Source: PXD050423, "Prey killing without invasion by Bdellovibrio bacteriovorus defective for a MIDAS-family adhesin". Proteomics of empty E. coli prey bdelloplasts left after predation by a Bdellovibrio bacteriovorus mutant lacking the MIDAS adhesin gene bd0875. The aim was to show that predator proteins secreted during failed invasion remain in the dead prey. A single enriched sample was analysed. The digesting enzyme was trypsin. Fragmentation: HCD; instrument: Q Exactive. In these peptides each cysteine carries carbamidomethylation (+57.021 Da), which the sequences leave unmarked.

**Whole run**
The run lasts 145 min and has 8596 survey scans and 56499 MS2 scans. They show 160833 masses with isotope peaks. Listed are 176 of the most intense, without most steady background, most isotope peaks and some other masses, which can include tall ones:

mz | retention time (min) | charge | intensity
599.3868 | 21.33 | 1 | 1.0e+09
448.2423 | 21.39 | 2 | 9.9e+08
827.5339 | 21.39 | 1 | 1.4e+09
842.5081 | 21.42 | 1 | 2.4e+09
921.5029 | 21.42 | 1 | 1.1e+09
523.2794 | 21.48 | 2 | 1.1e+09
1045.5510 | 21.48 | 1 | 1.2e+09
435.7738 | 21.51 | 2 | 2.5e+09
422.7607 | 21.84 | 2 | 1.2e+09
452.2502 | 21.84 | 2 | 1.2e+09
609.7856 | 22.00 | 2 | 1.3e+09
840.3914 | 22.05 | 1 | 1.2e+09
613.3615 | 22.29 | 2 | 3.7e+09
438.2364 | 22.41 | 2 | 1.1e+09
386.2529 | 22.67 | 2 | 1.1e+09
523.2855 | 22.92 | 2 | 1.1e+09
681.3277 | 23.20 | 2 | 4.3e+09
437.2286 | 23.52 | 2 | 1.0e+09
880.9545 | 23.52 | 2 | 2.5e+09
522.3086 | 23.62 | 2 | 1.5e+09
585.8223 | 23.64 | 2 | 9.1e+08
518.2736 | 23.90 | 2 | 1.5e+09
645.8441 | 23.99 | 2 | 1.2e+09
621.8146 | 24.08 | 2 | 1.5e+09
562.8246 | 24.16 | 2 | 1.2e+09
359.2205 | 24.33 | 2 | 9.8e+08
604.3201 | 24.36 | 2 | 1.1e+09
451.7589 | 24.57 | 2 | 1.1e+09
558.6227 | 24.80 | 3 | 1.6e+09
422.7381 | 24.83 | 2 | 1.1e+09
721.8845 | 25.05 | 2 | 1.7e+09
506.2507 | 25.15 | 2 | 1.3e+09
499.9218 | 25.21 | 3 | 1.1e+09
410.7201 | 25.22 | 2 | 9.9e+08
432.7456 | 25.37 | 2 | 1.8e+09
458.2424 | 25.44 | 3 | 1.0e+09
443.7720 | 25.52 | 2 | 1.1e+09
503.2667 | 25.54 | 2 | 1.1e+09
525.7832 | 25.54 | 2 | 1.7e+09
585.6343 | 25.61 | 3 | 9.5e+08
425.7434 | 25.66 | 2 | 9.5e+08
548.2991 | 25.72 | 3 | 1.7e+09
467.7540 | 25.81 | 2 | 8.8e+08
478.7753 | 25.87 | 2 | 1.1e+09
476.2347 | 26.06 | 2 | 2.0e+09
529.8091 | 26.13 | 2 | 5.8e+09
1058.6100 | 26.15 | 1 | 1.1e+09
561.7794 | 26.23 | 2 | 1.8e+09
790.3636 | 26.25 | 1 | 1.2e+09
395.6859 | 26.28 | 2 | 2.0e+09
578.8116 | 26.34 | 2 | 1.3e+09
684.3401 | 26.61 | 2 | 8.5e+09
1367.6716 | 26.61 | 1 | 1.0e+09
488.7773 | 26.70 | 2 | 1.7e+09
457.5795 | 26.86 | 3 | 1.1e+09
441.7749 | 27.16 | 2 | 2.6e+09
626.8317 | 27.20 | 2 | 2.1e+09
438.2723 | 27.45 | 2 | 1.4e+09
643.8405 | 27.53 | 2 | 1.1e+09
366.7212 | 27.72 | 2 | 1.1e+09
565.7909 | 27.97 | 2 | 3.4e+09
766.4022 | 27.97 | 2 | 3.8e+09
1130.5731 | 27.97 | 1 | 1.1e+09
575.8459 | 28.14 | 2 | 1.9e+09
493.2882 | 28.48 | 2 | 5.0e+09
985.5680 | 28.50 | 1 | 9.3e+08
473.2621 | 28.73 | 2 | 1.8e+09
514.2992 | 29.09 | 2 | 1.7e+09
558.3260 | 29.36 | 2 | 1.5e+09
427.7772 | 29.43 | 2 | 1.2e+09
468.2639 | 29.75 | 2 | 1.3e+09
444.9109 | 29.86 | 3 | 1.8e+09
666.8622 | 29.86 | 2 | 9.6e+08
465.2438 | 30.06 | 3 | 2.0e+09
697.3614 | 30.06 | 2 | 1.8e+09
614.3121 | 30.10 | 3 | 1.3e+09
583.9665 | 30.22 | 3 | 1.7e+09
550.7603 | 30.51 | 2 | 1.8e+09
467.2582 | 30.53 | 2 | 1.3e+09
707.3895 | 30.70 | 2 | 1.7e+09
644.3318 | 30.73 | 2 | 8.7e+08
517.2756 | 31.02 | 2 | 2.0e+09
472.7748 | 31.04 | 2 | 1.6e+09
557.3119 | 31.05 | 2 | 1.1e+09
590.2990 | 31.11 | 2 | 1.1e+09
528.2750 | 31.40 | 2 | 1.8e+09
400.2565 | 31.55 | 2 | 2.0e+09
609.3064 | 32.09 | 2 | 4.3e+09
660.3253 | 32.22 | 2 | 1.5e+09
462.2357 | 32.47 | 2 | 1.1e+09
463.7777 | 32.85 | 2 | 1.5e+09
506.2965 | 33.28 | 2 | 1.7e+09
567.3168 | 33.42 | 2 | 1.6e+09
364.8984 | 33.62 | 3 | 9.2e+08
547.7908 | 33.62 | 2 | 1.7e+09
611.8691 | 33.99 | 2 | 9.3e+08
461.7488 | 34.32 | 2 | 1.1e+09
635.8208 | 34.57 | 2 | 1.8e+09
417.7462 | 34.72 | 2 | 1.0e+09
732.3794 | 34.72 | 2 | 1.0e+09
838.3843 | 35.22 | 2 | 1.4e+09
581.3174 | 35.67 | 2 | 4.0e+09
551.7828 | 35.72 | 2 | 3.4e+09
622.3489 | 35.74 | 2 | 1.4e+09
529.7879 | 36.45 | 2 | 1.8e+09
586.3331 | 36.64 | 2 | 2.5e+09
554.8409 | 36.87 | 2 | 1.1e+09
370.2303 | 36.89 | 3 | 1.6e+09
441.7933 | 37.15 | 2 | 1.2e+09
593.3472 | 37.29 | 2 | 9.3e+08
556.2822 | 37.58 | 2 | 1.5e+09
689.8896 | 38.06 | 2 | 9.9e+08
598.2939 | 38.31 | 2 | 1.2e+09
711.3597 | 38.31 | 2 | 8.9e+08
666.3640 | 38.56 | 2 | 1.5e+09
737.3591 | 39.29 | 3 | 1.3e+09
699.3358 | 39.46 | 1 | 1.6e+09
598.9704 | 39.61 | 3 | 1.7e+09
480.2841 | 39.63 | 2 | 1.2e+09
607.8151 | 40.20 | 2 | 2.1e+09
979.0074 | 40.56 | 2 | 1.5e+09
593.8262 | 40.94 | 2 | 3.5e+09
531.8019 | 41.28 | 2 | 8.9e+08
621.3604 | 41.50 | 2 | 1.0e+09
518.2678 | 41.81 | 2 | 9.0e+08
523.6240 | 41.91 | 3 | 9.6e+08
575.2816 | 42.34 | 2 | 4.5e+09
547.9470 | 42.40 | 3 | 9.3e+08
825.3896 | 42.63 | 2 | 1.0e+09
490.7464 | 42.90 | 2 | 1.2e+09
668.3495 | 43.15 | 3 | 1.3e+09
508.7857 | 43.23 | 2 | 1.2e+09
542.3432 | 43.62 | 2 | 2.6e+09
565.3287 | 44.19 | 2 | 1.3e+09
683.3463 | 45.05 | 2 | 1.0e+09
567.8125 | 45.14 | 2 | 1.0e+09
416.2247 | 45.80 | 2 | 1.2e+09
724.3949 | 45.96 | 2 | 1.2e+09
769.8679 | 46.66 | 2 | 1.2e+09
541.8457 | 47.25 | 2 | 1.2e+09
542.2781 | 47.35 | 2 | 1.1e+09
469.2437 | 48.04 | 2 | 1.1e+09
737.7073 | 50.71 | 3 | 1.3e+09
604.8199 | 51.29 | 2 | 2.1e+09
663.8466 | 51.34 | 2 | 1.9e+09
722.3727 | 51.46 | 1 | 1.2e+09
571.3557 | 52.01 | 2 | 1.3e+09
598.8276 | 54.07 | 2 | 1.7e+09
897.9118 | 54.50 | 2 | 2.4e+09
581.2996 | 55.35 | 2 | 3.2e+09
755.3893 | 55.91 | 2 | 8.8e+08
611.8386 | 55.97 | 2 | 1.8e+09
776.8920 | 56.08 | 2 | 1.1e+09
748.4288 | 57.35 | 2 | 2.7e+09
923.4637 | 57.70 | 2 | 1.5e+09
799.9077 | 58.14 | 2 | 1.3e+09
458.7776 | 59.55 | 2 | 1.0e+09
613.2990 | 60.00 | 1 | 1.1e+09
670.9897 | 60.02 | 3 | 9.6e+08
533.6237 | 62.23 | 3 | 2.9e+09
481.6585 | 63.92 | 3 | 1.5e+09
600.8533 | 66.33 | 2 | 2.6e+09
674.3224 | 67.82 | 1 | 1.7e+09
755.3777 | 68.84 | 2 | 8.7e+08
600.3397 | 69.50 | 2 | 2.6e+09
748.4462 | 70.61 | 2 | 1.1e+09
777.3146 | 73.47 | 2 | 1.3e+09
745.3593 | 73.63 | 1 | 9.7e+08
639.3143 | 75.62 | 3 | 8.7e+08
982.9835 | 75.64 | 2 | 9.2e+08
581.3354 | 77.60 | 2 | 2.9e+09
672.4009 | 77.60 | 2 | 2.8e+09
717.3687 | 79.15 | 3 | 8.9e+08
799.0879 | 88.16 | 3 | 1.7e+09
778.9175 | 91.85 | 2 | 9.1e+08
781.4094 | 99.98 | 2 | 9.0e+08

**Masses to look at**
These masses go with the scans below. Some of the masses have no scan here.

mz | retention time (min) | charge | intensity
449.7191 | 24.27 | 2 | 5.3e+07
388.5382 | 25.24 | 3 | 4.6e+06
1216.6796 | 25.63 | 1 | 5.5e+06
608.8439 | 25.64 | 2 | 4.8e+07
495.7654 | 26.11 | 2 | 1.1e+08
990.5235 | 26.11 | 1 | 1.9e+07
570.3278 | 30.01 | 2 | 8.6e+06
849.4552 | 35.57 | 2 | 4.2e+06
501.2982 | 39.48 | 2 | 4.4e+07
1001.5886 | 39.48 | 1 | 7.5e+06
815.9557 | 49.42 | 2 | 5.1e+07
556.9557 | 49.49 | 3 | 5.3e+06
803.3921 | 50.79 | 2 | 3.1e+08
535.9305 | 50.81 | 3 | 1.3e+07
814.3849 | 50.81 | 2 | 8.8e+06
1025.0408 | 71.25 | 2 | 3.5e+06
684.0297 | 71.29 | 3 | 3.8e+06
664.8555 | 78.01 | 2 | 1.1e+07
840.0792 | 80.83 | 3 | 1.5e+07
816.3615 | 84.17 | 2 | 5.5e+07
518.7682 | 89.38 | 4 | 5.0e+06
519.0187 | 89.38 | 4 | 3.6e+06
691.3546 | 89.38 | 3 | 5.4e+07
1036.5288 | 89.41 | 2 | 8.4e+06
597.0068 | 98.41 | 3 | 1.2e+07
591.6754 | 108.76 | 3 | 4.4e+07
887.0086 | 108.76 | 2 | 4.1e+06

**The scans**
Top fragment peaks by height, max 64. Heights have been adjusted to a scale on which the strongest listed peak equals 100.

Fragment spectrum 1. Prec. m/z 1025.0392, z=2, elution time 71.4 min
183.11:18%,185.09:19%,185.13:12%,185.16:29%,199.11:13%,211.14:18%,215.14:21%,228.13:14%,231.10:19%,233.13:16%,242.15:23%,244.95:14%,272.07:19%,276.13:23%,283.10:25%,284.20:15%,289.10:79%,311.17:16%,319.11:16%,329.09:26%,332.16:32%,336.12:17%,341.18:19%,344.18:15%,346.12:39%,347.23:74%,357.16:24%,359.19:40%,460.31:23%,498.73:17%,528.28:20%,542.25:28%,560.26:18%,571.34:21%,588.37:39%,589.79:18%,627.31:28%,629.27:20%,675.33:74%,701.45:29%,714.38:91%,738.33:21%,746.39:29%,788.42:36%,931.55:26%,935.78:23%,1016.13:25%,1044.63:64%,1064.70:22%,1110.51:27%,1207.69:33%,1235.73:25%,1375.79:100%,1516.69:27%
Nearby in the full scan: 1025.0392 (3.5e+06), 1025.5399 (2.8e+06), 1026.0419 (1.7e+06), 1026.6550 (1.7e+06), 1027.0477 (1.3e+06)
Ions assigned:
- 347.23: y3
- 460.31: y4
- 588.37: y5
- 701.45: y6
- 931.55: y8
- 1044.63: y9
- 1207.69: y10
- 1375.79: y12
- 215.14: b2
- 560.26: b5
- 571.34: y5-NH3
- 357.16: b3-H2O
- 542.25: b5-H2O
- 332.16: internal PAY
- 344.18: internal LTE
- 346.12: internal CQG
Candidate: LTCQGNPAYLTEIQISIK
Probability: 99%
Not ruled out: -

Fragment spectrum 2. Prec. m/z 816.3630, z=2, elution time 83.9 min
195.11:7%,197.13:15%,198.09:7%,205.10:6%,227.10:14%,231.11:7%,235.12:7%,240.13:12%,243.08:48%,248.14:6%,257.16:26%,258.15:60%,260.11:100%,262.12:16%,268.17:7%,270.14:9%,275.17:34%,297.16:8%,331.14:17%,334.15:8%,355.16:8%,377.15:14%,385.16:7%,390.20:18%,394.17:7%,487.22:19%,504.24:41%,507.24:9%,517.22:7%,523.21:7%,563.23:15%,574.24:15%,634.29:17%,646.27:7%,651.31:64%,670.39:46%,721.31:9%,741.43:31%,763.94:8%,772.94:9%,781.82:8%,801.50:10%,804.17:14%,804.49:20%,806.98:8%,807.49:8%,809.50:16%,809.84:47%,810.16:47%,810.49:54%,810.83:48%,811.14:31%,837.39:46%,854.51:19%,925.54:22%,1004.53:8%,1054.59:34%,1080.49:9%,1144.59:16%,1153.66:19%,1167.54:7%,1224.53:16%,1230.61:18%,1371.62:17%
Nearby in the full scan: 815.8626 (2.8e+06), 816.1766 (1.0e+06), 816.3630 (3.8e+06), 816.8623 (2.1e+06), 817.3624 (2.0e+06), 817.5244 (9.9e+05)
Ions assigned:
- 275.17: y2
- 390.20: y3
- 504.24: y4
- 651.31: y5
- 837.39: y6
- 1080.49: y8
- 1167.54: y9
- 1224.53: y10
- 1371.62: y11
- 260.11: b2
- 257.16: y2-H2O
- 258.15: y2-NH3
- 487.22: y4-NH3
- 634.29: y5-NH3
- 243.08: b2-NH3
- 331.14: internal SGW
- 377.15: internal FND
- 563.23: internal WFND
Candidate: MQFGSGWWFNDQK as its M+1 isotope
Probability: 99%
Not ruled out: -

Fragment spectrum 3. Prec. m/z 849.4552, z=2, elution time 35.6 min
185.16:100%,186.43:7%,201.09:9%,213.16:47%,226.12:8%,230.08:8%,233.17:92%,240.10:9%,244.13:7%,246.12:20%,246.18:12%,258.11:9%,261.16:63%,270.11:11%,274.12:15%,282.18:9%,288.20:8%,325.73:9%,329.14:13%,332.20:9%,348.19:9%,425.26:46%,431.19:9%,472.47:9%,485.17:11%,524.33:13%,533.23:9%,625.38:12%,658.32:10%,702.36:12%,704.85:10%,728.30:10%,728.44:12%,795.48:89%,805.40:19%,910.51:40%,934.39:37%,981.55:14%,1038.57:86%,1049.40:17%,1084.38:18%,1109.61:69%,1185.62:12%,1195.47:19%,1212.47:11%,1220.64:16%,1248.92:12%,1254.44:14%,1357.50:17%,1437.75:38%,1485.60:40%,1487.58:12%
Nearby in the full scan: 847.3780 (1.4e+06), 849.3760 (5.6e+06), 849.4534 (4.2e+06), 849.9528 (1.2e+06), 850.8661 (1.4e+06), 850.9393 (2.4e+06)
Ions assigned:
- 288.20: y2
- 425.26: y3
- 524.33: y4
- 625.38: y5
- 795.48: y7
- 910.51: y8
- 981.55: y9
- 1038.57: y10
- 1109.61: y11
- 1437.75: y14
- 261.16: b2
- 332.20: b3
- 1220.64: y12-NH3
- 233.17: a2
- 201.09: internal AE
- 240.10: internal EQ-H2O
- 258.11: internal EQ
- 329.14: internal AEQ
Candidate: FIAEQAGADGITVHLR
Probability: 99%
Not ruled out: -

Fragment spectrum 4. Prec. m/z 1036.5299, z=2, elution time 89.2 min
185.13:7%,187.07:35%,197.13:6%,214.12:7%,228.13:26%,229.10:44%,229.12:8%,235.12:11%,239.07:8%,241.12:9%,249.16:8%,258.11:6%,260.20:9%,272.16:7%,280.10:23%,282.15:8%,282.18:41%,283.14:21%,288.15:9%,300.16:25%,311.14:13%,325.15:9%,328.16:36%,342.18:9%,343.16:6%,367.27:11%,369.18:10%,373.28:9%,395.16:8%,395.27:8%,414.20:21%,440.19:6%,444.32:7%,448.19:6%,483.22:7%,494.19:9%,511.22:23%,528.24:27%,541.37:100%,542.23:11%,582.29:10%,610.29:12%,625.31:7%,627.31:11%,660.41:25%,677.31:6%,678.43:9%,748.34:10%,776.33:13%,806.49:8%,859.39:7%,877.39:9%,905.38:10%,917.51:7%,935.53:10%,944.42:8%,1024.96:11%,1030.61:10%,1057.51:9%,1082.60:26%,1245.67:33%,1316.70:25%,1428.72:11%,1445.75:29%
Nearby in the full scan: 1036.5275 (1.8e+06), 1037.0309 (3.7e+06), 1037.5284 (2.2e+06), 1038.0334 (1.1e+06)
Ions assigned:
- 260.20: y2
- 373.28: y3
- 444.32: y4
- 541.37: y5
- 678.43: y6
- 806.49: y7
- 935.53: y8
- 1082.60: y9
- 1245.67: y10
- 1316.70: y11
- 1445.75: y12
- 187.07: b2
- 300.16: b3
- 414.20: b4
- 528.24: b5
- 627.31: b6
- 917.51: y8-H2O
- 1428.72: y12-NH3
- 282.15: b3-H2O
- 511.22: b5-NH3
- 610.29: b6-NH3
- 272.16: a3
- 185.13: internal AI
- 214.12: internal NV
- 228.13: internal IN
- 229.10: internal NN
- 235.12: internal HP
- 258.11: internal EQ
- 282.18: internal PAL
- 283.14: internal YF-CO
- 311.14: internal YF
- 325.15: internal NVE-H2O
- 328.16: internal NNV
- 342.18: internal INN
- 343.16: internal NVE
- 395.27: internal PALL
- 542.23: internal FEQH
Candidate: DAINNVEAYFEQHPALLK
Probability: 99%
Not ruled out: -

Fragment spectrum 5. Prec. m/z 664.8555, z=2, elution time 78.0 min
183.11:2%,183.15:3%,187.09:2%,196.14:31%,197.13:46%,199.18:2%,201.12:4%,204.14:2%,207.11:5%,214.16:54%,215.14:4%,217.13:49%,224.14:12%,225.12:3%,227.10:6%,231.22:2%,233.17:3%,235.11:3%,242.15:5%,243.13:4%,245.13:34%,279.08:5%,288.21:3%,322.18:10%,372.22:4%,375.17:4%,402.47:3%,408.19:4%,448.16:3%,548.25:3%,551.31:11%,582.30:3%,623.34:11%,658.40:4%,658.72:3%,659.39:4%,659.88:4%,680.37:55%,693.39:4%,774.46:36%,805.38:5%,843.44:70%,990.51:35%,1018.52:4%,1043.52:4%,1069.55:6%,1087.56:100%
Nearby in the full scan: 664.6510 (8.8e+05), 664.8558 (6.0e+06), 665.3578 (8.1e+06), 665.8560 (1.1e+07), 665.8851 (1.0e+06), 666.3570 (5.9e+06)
Ions assigned:
- 288.21: y2
- 623.34: y5
- 680.37: y6
- 843.44: y7
- 990.51: y8
- 1087.56: y9
- 242.15: b2
- 372.22: y3-NH3
- 1069.55: y9-H2O
- 224.14: b2-H2O
- 225.12: b2-NH3
- 322.18: b3-NH3
- 214.16: a2
- 197.13: internal TL-H2O
- 207.11: internal SF-CO
- 215.14: internal TL
- 217.13: internal PF-CO
- 235.11: internal SF
- 245.13: internal PF
- 408.19: internal PFY
Candidate: QLPFYGSFTLR
Probability: 99%
Not ruled out: -

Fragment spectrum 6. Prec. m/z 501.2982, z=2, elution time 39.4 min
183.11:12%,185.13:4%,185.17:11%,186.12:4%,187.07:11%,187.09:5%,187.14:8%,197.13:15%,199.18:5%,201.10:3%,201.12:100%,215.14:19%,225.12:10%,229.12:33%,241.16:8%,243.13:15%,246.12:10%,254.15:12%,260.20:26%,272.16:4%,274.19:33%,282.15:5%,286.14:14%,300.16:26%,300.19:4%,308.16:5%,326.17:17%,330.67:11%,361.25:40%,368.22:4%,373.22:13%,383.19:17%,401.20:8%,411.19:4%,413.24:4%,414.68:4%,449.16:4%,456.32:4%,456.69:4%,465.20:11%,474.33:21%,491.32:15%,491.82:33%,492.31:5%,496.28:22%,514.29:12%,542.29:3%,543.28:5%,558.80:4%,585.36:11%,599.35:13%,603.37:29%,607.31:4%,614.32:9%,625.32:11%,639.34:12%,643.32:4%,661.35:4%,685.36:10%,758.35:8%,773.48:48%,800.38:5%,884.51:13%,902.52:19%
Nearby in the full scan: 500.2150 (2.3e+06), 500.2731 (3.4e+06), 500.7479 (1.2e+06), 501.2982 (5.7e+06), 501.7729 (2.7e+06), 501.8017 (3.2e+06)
Ions assigned:
- 260.20: y2
- 361.25: y3
- 474.33: y4
- 603.37: y5
- 773.48: y7
- 902.52: y8
- 229.12: b2
- 286.14: b3
- 456.32: y4-H2O
- 585.36: y5-H2O
- 884.51: y8-H2O
- 201.12: a2
- 187.07: internal EG
- 187.14: internal LT-CO
- 197.13: internal LT-H2O
- 215.14: internal LT
- 225.12: internal IE-H2O
- 243.13: internal IE
- 282.15: internal EGI-H2O
- 300.16: internal EGI
- 413.24: internal GIEL
Candidate: VEGIELTLK
Probability: 98%
Not ruled out: -

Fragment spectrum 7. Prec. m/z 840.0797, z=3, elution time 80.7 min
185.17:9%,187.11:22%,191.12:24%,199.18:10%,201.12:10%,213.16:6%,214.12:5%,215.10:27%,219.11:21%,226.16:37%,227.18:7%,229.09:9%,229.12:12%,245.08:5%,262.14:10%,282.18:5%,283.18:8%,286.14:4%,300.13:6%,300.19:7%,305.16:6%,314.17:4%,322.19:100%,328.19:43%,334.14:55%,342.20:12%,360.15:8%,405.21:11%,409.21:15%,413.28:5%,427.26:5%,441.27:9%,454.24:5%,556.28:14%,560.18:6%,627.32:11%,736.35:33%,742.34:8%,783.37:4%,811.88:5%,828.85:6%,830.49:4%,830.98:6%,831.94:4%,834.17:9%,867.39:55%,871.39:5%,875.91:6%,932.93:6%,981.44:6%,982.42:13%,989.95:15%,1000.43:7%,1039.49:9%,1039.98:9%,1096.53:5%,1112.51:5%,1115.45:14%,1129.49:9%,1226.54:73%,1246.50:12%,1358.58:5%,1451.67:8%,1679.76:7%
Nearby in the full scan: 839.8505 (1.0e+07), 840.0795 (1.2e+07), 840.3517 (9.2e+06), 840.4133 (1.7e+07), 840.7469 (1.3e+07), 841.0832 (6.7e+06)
Ions assigned:
- 322.19: y2
- 219.11: y3++
- 736.35: y6
- 867.39: y7
- 982.42: y8
- 1129.49: y9
- 1226.54: y10
- 1451.67: y12
- 783.37: y14++
- 811.88: y15++
- 1679.76: y16
- 875.91: y17++
- 932.93: y18++
- 989.95: y19++
- 1039.49: y20++
- 215.10: b2
- 328.19: b3
- 441.27: b4
- 305.16: y2-NH3
- 981.44: y19-NH3++
- 187.11: a2
- 300.19: a3
- 413.28: a4
- 185.17: internal LV-CO
- 199.18: internal IL-CO
- 201.12: internal DI-CO
- 213.16: internal LV
- 214.12: internal VN
- 226.16: internal PK
- 227.18: internal IL
- 229.09: internal NN
- 229.12: internal DI
- 283.18: internal GPK
- 300.13: internal NNA
- 334.14: internal ADF
- 342.20: internal DIL
- 360.15: internal PFD
Candidate: VDILVNNAGGGGPKPFDMPMADFR
Probability: 99%
Not ruled out: -

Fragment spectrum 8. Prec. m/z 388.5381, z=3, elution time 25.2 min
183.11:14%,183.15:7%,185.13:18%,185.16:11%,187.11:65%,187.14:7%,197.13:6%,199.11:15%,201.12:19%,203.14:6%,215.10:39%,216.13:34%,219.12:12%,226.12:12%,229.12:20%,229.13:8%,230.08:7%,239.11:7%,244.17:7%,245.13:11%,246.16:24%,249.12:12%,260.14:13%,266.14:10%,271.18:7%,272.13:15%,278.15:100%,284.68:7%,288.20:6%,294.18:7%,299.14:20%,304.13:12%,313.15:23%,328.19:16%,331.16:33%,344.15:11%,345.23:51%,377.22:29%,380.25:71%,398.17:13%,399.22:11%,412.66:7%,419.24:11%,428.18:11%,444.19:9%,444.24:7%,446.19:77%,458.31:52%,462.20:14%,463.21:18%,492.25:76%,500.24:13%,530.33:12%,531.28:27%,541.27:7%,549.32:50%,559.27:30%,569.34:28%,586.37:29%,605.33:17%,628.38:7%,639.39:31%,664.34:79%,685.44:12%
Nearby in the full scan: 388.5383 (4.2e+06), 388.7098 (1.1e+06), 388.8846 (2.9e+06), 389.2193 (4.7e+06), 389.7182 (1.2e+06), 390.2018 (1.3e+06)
Ions assigned:
- 278.15: y2
- 377.22: y3
- 492.25: y4
- 605.33: y5
- 216.13: b2
- 331.16: b3
- 446.19: b4
- 559.27: b5
- 260.14: y2-H2O
- 199.11: b2-NH3
- 313.15: b3-H2O
- 428.18: b4-H2O
- 541.27: b5-H2O
- 531.28: a5
- 328.19: internal IDV
- 344.15: internal DDI
Candidate: SKDDIIDVMK
Probability: 99%
Not ruled out: -

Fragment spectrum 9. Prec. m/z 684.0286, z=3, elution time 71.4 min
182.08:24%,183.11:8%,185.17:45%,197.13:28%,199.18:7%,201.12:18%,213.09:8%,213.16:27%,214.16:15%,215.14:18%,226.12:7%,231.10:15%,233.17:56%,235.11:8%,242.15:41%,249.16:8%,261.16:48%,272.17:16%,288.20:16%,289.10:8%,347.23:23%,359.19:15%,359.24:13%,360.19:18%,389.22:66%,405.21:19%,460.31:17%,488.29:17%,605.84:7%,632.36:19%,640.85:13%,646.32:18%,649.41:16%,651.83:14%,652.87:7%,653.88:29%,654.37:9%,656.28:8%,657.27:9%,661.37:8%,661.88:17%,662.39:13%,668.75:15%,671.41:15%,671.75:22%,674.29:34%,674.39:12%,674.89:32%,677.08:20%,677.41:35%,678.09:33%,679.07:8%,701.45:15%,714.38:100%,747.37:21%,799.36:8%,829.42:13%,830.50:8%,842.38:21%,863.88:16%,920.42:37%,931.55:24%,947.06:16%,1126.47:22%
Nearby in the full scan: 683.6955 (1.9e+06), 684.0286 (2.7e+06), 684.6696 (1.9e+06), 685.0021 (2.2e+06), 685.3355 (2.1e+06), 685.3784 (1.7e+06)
Ions assigned:
- 347.23: y3
- 460.31: y4
- 701.45: y6
- 830.50: y7
- 931.55: y8
- 215.14: b2
- 674.29: b6
- 842.38: b8
- 197.13: b2-H2O
- 656.28: b6-H2O
- 657.27: b6-NH3
Candidate: LTCQGNPAYLTEIQISIK as its M+1 isotope
Probability: 90%
Not ruled out: -

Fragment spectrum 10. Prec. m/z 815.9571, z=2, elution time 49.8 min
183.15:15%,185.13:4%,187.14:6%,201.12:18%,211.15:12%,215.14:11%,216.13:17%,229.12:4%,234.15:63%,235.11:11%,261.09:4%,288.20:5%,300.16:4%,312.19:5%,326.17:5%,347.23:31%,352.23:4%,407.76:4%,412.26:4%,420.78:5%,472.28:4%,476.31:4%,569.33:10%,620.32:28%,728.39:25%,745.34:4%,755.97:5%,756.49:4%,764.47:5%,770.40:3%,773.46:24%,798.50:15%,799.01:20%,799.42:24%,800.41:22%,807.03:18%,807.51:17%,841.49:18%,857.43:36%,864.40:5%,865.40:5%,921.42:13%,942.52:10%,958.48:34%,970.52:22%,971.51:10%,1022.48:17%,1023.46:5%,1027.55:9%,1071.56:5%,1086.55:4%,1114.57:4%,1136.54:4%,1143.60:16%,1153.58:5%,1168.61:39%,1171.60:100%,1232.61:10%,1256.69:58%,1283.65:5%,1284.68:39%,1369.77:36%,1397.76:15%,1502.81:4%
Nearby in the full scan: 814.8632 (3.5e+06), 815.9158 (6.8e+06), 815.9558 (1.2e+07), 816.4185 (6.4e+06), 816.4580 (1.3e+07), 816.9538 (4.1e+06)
Ions assigned:
- 234.15: y2
- 347.23: y3
- 201.12: b2
- 728.39: b6
- 841.49: b7
- 970.52: b8
- 1027.55: b9
- 1114.57: b10
- 1171.60: b11
- 1284.68: b12
- 1397.76: b13
- 216.13: y2-H2O
- 1153.58: b11-H2O
- 942.52: a8
- 1143.60: a11
- 1256.69: a12
- 1369.77: a13
Candidate: SLLREEIEGSGILSK
Probability: 99%
Not ruled out: -

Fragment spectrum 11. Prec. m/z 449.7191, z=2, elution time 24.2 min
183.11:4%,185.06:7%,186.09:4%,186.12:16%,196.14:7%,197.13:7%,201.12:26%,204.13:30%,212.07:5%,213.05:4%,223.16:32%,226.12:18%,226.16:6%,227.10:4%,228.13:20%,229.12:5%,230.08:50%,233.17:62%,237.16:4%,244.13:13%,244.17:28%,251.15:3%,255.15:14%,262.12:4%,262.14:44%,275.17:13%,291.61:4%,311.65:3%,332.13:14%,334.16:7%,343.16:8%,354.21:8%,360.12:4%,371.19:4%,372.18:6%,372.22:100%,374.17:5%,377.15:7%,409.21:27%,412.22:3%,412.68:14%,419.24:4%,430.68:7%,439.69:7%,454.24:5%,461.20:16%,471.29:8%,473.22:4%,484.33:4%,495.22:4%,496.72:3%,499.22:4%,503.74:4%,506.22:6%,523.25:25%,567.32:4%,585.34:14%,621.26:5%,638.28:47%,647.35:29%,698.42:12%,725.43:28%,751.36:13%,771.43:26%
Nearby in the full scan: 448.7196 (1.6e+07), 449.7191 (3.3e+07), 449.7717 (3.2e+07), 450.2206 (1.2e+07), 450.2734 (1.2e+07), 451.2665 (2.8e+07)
Ions assigned: nothing assigned
Candidate: no peptide assigned

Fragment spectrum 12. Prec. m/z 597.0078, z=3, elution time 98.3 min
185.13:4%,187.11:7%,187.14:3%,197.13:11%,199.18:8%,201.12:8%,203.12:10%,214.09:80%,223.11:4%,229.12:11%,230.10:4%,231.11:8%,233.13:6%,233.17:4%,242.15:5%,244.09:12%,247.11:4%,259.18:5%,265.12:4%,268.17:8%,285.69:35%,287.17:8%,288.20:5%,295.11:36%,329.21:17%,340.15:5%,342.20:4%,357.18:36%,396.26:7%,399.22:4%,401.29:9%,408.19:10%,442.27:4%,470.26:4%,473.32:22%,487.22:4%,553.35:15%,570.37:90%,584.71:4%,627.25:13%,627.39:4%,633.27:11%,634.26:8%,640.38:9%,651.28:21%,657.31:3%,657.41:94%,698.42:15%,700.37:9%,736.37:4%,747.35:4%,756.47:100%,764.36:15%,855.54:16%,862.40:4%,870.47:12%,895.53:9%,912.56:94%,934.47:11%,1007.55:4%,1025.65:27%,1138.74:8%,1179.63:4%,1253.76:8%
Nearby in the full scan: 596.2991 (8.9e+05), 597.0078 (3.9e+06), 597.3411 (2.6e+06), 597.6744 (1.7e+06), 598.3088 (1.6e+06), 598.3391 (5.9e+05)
Ions assigned:
- 473.32: y4
- 570.37: y5
- 285.69: y5++
- 657.41: y6
- 329.21: y6++
- 756.47: y7
- 855.54: y8
- 912.56: y9
- 1025.65: y10
- 1138.74: y11
- 1253.76: y12
- 295.11: b2
- 408.19: b3
- 651.28: b5
- 764.36: b6
- 934.47: b8
- 553.35: y5-NH3
- 640.38: y6-NH3
- 895.53: y9-NH3
- 231.11: b2-CH4SO
- 633.27: b5-H2O
- 634.26: b5-NH3
- 700.37: b6-CH4SO
- 870.47: b8-CH4SO
- 736.37: a6
- 187.11: internal VS
- 201.12: internal DL-CO
- 229.12: internal DL
- 242.15: internal LQ
- 244.09: internal QD
- 268.17: internal PGL
- 342.20: internal DLL
- 357.18: internal LQD
- 396.26: internal PGLK
- 399.22: internal DLLG
- 470.26: internal LQDL
Candidate: FM[Oxidation]LQDLLGVVSPGLKR
Probability: 99%
Not ruled out: -

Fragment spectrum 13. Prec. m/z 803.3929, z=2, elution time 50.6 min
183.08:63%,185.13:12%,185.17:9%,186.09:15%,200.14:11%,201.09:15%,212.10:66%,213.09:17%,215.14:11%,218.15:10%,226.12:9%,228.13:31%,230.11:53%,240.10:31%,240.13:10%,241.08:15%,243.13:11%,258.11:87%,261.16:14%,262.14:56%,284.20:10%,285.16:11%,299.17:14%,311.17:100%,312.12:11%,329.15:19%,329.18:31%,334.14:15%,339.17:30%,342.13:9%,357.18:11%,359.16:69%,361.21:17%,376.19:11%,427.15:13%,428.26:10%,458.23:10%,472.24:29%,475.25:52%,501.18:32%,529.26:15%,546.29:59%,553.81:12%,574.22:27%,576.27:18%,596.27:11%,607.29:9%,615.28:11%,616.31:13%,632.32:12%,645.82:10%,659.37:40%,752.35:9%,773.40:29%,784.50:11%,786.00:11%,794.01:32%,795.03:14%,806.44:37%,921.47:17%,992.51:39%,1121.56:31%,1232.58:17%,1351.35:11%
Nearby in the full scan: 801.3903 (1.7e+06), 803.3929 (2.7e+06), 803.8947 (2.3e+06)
Ions assigned:
- 262.14: y2
- 361.21: y3
- 475.25: y4
- 546.29: y5
- 659.37: y6
- 806.44: y7
- 921.47: y8
- 992.51: y9
- 1121.56: y10
- 201.09: b2
- 258.11: b3
- 357.18: b4
- 458.23: y4-NH3
- 529.26: y5-NH3
- 1232.58: y11-NH3
- 616.31: y11-H2O++
- 183.08: b2-H2O
- 240.10: b3-H2O
- 339.17: b4-H2O
- 596.27: b6-H2O
- 230.11: a3
- 329.18: a4
- 185.13: internal LA
- 186.09: internal AN
- 200.14: internal VQ-CO
- 228.13: internal VQ
- 261.16: internal FL
- 285.16: internal GVQ
- 299.17: internal LAN
- 329.15: internal QEA
- 334.14: internal ADF
- 376.19: internal DFL
Candidate: EAGVQEADFLANVDK
Probability: 99%
Not ruled out: -

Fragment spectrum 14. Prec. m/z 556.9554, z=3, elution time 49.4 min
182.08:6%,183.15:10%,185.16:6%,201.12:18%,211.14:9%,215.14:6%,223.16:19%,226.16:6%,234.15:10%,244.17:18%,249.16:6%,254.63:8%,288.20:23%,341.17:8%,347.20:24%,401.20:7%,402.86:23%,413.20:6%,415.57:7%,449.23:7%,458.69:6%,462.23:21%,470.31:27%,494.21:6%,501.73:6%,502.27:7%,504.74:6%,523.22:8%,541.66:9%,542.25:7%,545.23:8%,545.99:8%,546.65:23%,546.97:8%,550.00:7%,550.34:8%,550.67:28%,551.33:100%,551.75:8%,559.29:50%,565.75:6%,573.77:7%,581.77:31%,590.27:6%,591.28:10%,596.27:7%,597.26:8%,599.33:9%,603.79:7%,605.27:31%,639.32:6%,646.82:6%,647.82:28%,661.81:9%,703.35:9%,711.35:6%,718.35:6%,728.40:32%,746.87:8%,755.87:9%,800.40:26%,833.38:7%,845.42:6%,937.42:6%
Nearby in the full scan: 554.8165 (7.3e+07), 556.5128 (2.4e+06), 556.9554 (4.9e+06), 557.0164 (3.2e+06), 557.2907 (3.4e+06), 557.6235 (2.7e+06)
Against scan 10, the neutral mass is about 37.94 Da heavier. The peaks in common include that scan's b2, b6 and y2.
Ions assigned:
- 234.15: y2
- 201.12: b2
- 470.31: b4
- 728.40: b6
- 504.74: b8++
- 605.27: b11++
- 661.81: b12++
- 718.35: b13++
- 462.23: y9-H2O++
- 591.28: y11-H2O++
- 711.35: b6-NH3
- 596.27: b11-H2O++
Candidate: SLLREEIEGSGILSK plus a calcium ion in place of two protons (+37.947 Da), site not determined
Probability: 90%
Not ruled out: -

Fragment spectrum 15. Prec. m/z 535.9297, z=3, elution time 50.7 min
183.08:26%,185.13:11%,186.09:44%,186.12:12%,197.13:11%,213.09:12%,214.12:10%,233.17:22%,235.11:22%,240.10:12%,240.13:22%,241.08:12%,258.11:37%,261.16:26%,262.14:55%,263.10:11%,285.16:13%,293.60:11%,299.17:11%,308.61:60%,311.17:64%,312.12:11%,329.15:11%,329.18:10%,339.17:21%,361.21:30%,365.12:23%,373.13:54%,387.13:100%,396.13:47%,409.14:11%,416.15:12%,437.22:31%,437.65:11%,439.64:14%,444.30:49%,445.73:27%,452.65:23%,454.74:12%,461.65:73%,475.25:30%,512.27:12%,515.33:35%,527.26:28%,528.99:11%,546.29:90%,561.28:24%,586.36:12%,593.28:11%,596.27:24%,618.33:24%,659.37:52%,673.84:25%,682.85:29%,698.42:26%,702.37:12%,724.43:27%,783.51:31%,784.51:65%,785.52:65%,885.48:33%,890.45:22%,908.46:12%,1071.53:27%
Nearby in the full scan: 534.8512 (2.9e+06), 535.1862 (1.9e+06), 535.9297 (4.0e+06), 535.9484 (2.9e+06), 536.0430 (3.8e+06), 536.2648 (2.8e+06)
The same neutral mass as scan 13, at another charge and at about the same time. Recurring here: scan 13's b3, y2, y3, y4, y5 and y6.
Ions assigned:
- 262.14: y2
- 361.21: y3
- 475.25: y4
- 546.29: y5
- 659.37: y6
- 561.28: y10++
- 258.11: b3
- 183.08: b2-H2O
- 240.10: b3-H2O
- 339.17: b4-H2O
- 596.27: b6-H2O
- 285.16: internal GVQ
- 299.17: internal LAN
- 329.15: internal QEA
Candidate: EAGVQEADFLANVDK
Probability: 99%
Not ruled out: -

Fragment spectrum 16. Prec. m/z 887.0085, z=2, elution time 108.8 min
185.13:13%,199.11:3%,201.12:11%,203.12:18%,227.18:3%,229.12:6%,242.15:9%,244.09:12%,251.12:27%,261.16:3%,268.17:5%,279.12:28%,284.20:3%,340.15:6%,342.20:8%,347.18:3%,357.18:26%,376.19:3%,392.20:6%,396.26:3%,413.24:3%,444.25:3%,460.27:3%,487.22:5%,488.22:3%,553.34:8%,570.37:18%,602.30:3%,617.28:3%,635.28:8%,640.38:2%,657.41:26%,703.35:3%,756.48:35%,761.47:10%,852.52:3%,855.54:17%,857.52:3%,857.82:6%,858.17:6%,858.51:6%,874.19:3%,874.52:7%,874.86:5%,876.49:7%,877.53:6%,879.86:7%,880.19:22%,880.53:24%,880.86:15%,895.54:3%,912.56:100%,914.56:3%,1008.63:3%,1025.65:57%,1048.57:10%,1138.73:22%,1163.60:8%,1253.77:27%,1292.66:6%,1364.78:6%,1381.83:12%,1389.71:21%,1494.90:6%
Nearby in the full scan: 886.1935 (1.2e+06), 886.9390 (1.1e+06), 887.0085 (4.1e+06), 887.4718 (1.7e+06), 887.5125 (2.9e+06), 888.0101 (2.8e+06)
Relative to scan 12, the neutral mass is about 16.00 Da lighter. Shared peaks include that scan's y5, y6, y7, y8, y9, y10, y11 and y12. Shifted by that mass: that scan's b2 to 279.12, b3 to 392.20, b5 to 635.28.
Ions assigned:
- 570.37: y5
- 657.41: y6
- 756.48: y7
- 855.54: y8
- 912.56: y9
- 1025.65: y10
- 1138.73: y11
- 1253.77: y12
- 1381.83: y13
- 1494.90: y14
- 279.12: b2
- 392.20: b3
- 635.28: b5
- 553.34: y5-NH3
- 640.38: y6-NH3
- 895.54: y9-NH3
- 1008.63: y10-NH3
- 1364.78: y13-NH3
- 617.28: b5-H2O
- 251.12: a2
- 201.12: internal DL-CO
- 227.18: internal LL
- 229.12: internal DL
- 242.15: internal LQ
- 244.09: internal QD
- 268.17: internal PGL
- 284.20: internal LLG
- 342.20: internal DLL
- 357.18: internal LQD
- 396.26: internal PGLK
- 488.22: internal MLQD
Candidate: FMLQDLLGVVSPGLKR
Probability: 99%
Not ruled out: -

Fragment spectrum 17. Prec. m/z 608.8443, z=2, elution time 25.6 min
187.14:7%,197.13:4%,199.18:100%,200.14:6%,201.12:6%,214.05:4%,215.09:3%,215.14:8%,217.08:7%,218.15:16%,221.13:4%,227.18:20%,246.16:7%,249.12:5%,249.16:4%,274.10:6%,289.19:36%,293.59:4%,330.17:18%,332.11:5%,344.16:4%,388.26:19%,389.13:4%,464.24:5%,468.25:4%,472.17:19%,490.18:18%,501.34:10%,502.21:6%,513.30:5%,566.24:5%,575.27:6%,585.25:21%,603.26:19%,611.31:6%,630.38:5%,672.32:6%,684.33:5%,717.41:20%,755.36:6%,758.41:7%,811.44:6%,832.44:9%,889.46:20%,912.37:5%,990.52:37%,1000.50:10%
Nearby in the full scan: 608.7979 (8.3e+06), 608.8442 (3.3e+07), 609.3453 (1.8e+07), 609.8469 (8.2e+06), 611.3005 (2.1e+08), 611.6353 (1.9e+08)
Ions assigned:
- 218.15: y2
- 289.19: y3
- 388.26: y4
- 501.34: y5
- 630.38: y6
- 717.41: y7
- 832.44: y8
- 889.46: y9
- 990.52: y10
- 227.18: b2
- 200.14: y2-H2O
- 201.12: y2-NH3
- 199.18: a2
- 187.14: internal LT-CO
- 197.13: internal LT-H2O
- 215.14: internal LT
- 217.08: internal SE
- 274.10: internal TGD
- 330.17: internal SEL
- 332.11: internal DSE
- 389.13: internal GDSE
Candidate: ILTGDSELVAAK
Probability: 99%
Not ruled out: -

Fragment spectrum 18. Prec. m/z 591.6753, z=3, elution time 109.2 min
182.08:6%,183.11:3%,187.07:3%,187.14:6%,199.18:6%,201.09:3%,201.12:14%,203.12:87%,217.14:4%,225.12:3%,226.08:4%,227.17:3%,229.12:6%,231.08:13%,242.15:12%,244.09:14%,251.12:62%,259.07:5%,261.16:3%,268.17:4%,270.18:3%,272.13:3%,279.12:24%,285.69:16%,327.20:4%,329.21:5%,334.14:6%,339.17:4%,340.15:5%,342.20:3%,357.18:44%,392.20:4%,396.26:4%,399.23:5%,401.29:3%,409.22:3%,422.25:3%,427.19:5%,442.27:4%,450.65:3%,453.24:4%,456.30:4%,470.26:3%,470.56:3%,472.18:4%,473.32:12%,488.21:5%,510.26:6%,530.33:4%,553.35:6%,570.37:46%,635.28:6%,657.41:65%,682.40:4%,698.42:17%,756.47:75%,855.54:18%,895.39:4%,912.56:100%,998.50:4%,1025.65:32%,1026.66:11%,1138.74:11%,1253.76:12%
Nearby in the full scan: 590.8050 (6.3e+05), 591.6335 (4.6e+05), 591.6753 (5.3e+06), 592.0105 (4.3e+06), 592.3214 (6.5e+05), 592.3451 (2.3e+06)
Same neutral mass as scan 16, at another charge and at about the same time. Shared peaks include scan 16's y5, y6, y7, y8, y9, y10, y11 and y12.
Ions assigned:
- 473.32: y4
- 570.37: y5
- 285.69: y5++
- 657.41: y6
- 329.21: y6++
- 756.47: y7
- 855.54: y8
- 912.56: y9
- 1025.65: y10
- 1138.74: y11
- 1253.76: y12
- 279.12: b2
- 392.20: b3
- 635.28: b5
- 456.30: y4-NH3
- 553.35: y5-NH3
- 682.40: y13-H2O++
- 251.12: a2
- 199.18: internal LL-CO
- 201.12: internal DL-CO
- 227.17: internal LL
- 229.12: internal DL
- 242.15: internal LQ
- 244.09: internal QD
- 268.17: internal PGL
- 270.18: internal LGV
- 342.20: internal DLL
- 357.18: internal LQD
- 396.26: internal PGLK
- 399.23: internal DLLG
- 470.26: internal LQDL
Candidate: FMLQDLLGVVSPGLKR
Probability: 99%
Not ruled out: -

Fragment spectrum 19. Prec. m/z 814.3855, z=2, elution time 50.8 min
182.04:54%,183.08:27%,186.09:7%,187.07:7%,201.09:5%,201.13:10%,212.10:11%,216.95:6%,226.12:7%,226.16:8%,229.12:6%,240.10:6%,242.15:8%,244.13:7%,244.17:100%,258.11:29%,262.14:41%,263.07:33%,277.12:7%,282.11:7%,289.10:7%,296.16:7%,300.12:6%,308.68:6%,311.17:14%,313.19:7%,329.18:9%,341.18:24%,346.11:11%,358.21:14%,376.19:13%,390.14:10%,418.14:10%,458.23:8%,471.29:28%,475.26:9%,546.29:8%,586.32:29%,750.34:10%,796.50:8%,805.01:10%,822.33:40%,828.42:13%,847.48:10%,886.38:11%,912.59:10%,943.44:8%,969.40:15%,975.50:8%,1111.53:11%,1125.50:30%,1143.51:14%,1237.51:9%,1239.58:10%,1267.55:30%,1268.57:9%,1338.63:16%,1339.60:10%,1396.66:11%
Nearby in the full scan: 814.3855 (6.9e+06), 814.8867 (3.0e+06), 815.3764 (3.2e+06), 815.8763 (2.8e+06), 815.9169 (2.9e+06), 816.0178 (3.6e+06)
Relative to scan 13, this peptide measures about 21.99 Da heavier. Shared peaks include scan 13's b2, b3, y2, y4 and y5. Shifted by that mass: that scan's y8 to 943.44.
Ions assigned:
- 262.14: y2
- 475.26: y4
- 546.29: y5
- 943.44: y8
- 201.09: b2
- 258.11: b3
- 822.33: b8
- 969.40: b9
- 244.13: y2-H2O
- 458.23: y4-NH3
- 183.08: b2-H2O
- 240.10: b3-H2O
Candidate: EAGVQEADFLANVDK plus a sodium ion in place of a proton (+21.982 Da), site not determined
Probability: 90%
Not ruled out: -

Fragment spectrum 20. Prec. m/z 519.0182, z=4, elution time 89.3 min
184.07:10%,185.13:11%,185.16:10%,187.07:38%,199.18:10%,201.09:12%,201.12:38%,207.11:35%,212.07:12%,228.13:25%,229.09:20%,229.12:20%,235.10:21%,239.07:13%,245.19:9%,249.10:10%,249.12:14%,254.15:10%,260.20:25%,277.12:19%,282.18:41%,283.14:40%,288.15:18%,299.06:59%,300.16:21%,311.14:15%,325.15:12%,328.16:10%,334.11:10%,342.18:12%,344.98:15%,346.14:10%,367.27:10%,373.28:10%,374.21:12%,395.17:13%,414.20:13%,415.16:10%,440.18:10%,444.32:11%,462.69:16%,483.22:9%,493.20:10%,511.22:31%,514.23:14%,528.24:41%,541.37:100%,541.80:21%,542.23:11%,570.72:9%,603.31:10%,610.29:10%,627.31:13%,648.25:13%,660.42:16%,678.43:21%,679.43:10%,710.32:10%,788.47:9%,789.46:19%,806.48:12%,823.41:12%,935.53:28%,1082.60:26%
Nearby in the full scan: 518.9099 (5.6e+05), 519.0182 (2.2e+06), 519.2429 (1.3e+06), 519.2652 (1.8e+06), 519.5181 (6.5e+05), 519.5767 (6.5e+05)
Ions assigned:
- 260.20: y2
- 373.28: y3
- 444.32: y4
- 541.37: y5
- 678.43: y6
- 806.48: y7
- 935.53: y8
- 1082.60: y9
- 541.80: y9++
- 187.07: b2
- 300.16: b3
- 414.20: b4
- 528.24: b5
- 627.31: b6
- 789.46: y7-NH3
- 511.22: b5-NH3
- 610.29: b6-NH3
- 282.18: internal PAL
- 328.16: internal NNV
- 342.18: internal INN
- 395.17: internal EQH
- 440.18: internal YFE
- 542.23: internal FEQH
Candidate: DAINNVEAYFEQHPALLK as its M+1 isotope
Probability: 99%
Not ruled out: -

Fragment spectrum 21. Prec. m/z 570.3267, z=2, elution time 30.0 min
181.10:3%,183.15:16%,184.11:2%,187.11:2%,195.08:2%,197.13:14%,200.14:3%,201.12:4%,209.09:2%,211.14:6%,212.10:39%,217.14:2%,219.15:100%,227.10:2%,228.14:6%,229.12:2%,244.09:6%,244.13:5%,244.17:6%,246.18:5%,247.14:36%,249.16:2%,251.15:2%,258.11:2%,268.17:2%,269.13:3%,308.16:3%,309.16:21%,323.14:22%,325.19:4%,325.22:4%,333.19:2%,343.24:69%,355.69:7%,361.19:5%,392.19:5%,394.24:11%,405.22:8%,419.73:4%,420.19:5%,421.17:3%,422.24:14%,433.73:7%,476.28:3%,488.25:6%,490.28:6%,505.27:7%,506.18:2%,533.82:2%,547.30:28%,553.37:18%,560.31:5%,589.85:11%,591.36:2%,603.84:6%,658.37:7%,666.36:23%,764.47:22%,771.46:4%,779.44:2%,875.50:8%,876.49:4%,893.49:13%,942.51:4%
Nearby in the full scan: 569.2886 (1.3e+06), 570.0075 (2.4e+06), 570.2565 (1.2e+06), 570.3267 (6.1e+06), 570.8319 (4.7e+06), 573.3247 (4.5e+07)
Ions assigned:
- 246.18: y2
- 343.24: y3
- 553.37: y5
- 764.47: y7
- 247.14: b2
- 325.22: y3-H2O
- 875.50: y8-H2O
- 876.49: y8-NH3
- 219.15: a2
- 183.15: internal PI-CO
- 184.11: internal PN-CO
- 197.13: internal PV
- 201.12: internal VE-CO
- 209.09: internal EP-H2O
- 211.14: internal PI
- 212.10: internal PN
- 227.10: internal EP
- 229.12: internal VE
- 309.16: internal PNP
- 325.19: internal NPI
- 422.24: internal PNPI
Candidate: FVEPNPIPVK
Probability: 99%
Not ruled out: -

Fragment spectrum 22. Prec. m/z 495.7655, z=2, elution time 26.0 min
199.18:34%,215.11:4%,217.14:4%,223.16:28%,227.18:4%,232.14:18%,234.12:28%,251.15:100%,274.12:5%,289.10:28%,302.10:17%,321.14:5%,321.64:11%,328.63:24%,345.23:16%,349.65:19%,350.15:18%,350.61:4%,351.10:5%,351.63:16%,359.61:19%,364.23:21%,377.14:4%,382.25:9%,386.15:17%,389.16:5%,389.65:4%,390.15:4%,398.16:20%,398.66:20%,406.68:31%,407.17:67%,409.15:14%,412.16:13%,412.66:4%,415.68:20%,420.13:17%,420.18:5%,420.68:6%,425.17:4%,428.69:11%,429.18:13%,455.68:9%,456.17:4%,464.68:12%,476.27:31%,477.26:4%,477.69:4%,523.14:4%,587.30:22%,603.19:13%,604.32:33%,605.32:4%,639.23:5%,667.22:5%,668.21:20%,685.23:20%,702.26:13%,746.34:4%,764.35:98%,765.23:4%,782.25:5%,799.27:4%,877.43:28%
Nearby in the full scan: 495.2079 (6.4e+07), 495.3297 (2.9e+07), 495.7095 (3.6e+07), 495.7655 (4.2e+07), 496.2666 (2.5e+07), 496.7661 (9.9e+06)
Ions assigned:
- 232.14: y2
- 345.23: y3
- 476.27: y4
- 604.32: y5
- 764.35: y6
- 877.43: y7
- 227.18: b2
- 215.11: y2-NH3
- 587.30: y5-NH3
- 199.18: a2
Candidate: ILCQMIGR
Probability: 99%
Not ruled out: -

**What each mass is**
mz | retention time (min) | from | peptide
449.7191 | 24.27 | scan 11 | unlabelled
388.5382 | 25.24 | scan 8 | SKDDIIDVMK
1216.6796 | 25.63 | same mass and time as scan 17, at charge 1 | ILTGDSELVAAK
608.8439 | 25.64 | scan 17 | ILTGDSELVAAK
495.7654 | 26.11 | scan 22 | ILCQMIGR
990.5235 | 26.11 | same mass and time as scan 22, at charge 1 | ILCQMIGR
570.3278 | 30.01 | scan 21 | FVEPNPIPVK
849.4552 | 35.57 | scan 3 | FIAEQAGADGITVHLR
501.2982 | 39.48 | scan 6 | VEGIELTLK
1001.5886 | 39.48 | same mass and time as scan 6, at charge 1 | VEGIELTLK
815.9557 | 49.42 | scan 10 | SLLREEIEGSGILSK
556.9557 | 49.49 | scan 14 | SLLREEIEGSGILSK with a calcium ion in place of two protons (+37.947 Da) (unlocalised)
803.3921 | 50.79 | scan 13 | EAGVQEADFLANVDK
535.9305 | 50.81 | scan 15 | EAGVQEADFLANVDK
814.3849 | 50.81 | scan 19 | EAGVQEADFLANVDK with a sodium ion in place of a proton (+21.982 Da); the site is not settled
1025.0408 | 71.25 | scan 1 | LTCQGNPAYLTEIQISIK
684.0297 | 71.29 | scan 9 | LTCQGNPAYLTEIQISIK as its M+1 isotope
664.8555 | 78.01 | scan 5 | QLPFYGSFTLR
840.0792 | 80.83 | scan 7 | VDILVNNAGGGGPKPFDMPMADFR
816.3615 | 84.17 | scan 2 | MQFGSGWWFNDQK as its M+1 isotope
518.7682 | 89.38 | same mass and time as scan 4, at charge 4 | DAINNVEAYFEQHPALLK
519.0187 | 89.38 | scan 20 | DAINNVEAYFEQHPALLK as its M+1 isotope
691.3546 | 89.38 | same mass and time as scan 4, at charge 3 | DAINNVEAYFEQHPALLK
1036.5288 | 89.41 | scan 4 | DAINNVEAYFEQHPALLK
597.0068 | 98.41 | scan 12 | FM[Oxidation]LQDLLGVVSPGLKR
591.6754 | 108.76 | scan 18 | FMLQDLLGVVSPGLKR
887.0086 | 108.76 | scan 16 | FMLQDLLGVVSPGLKR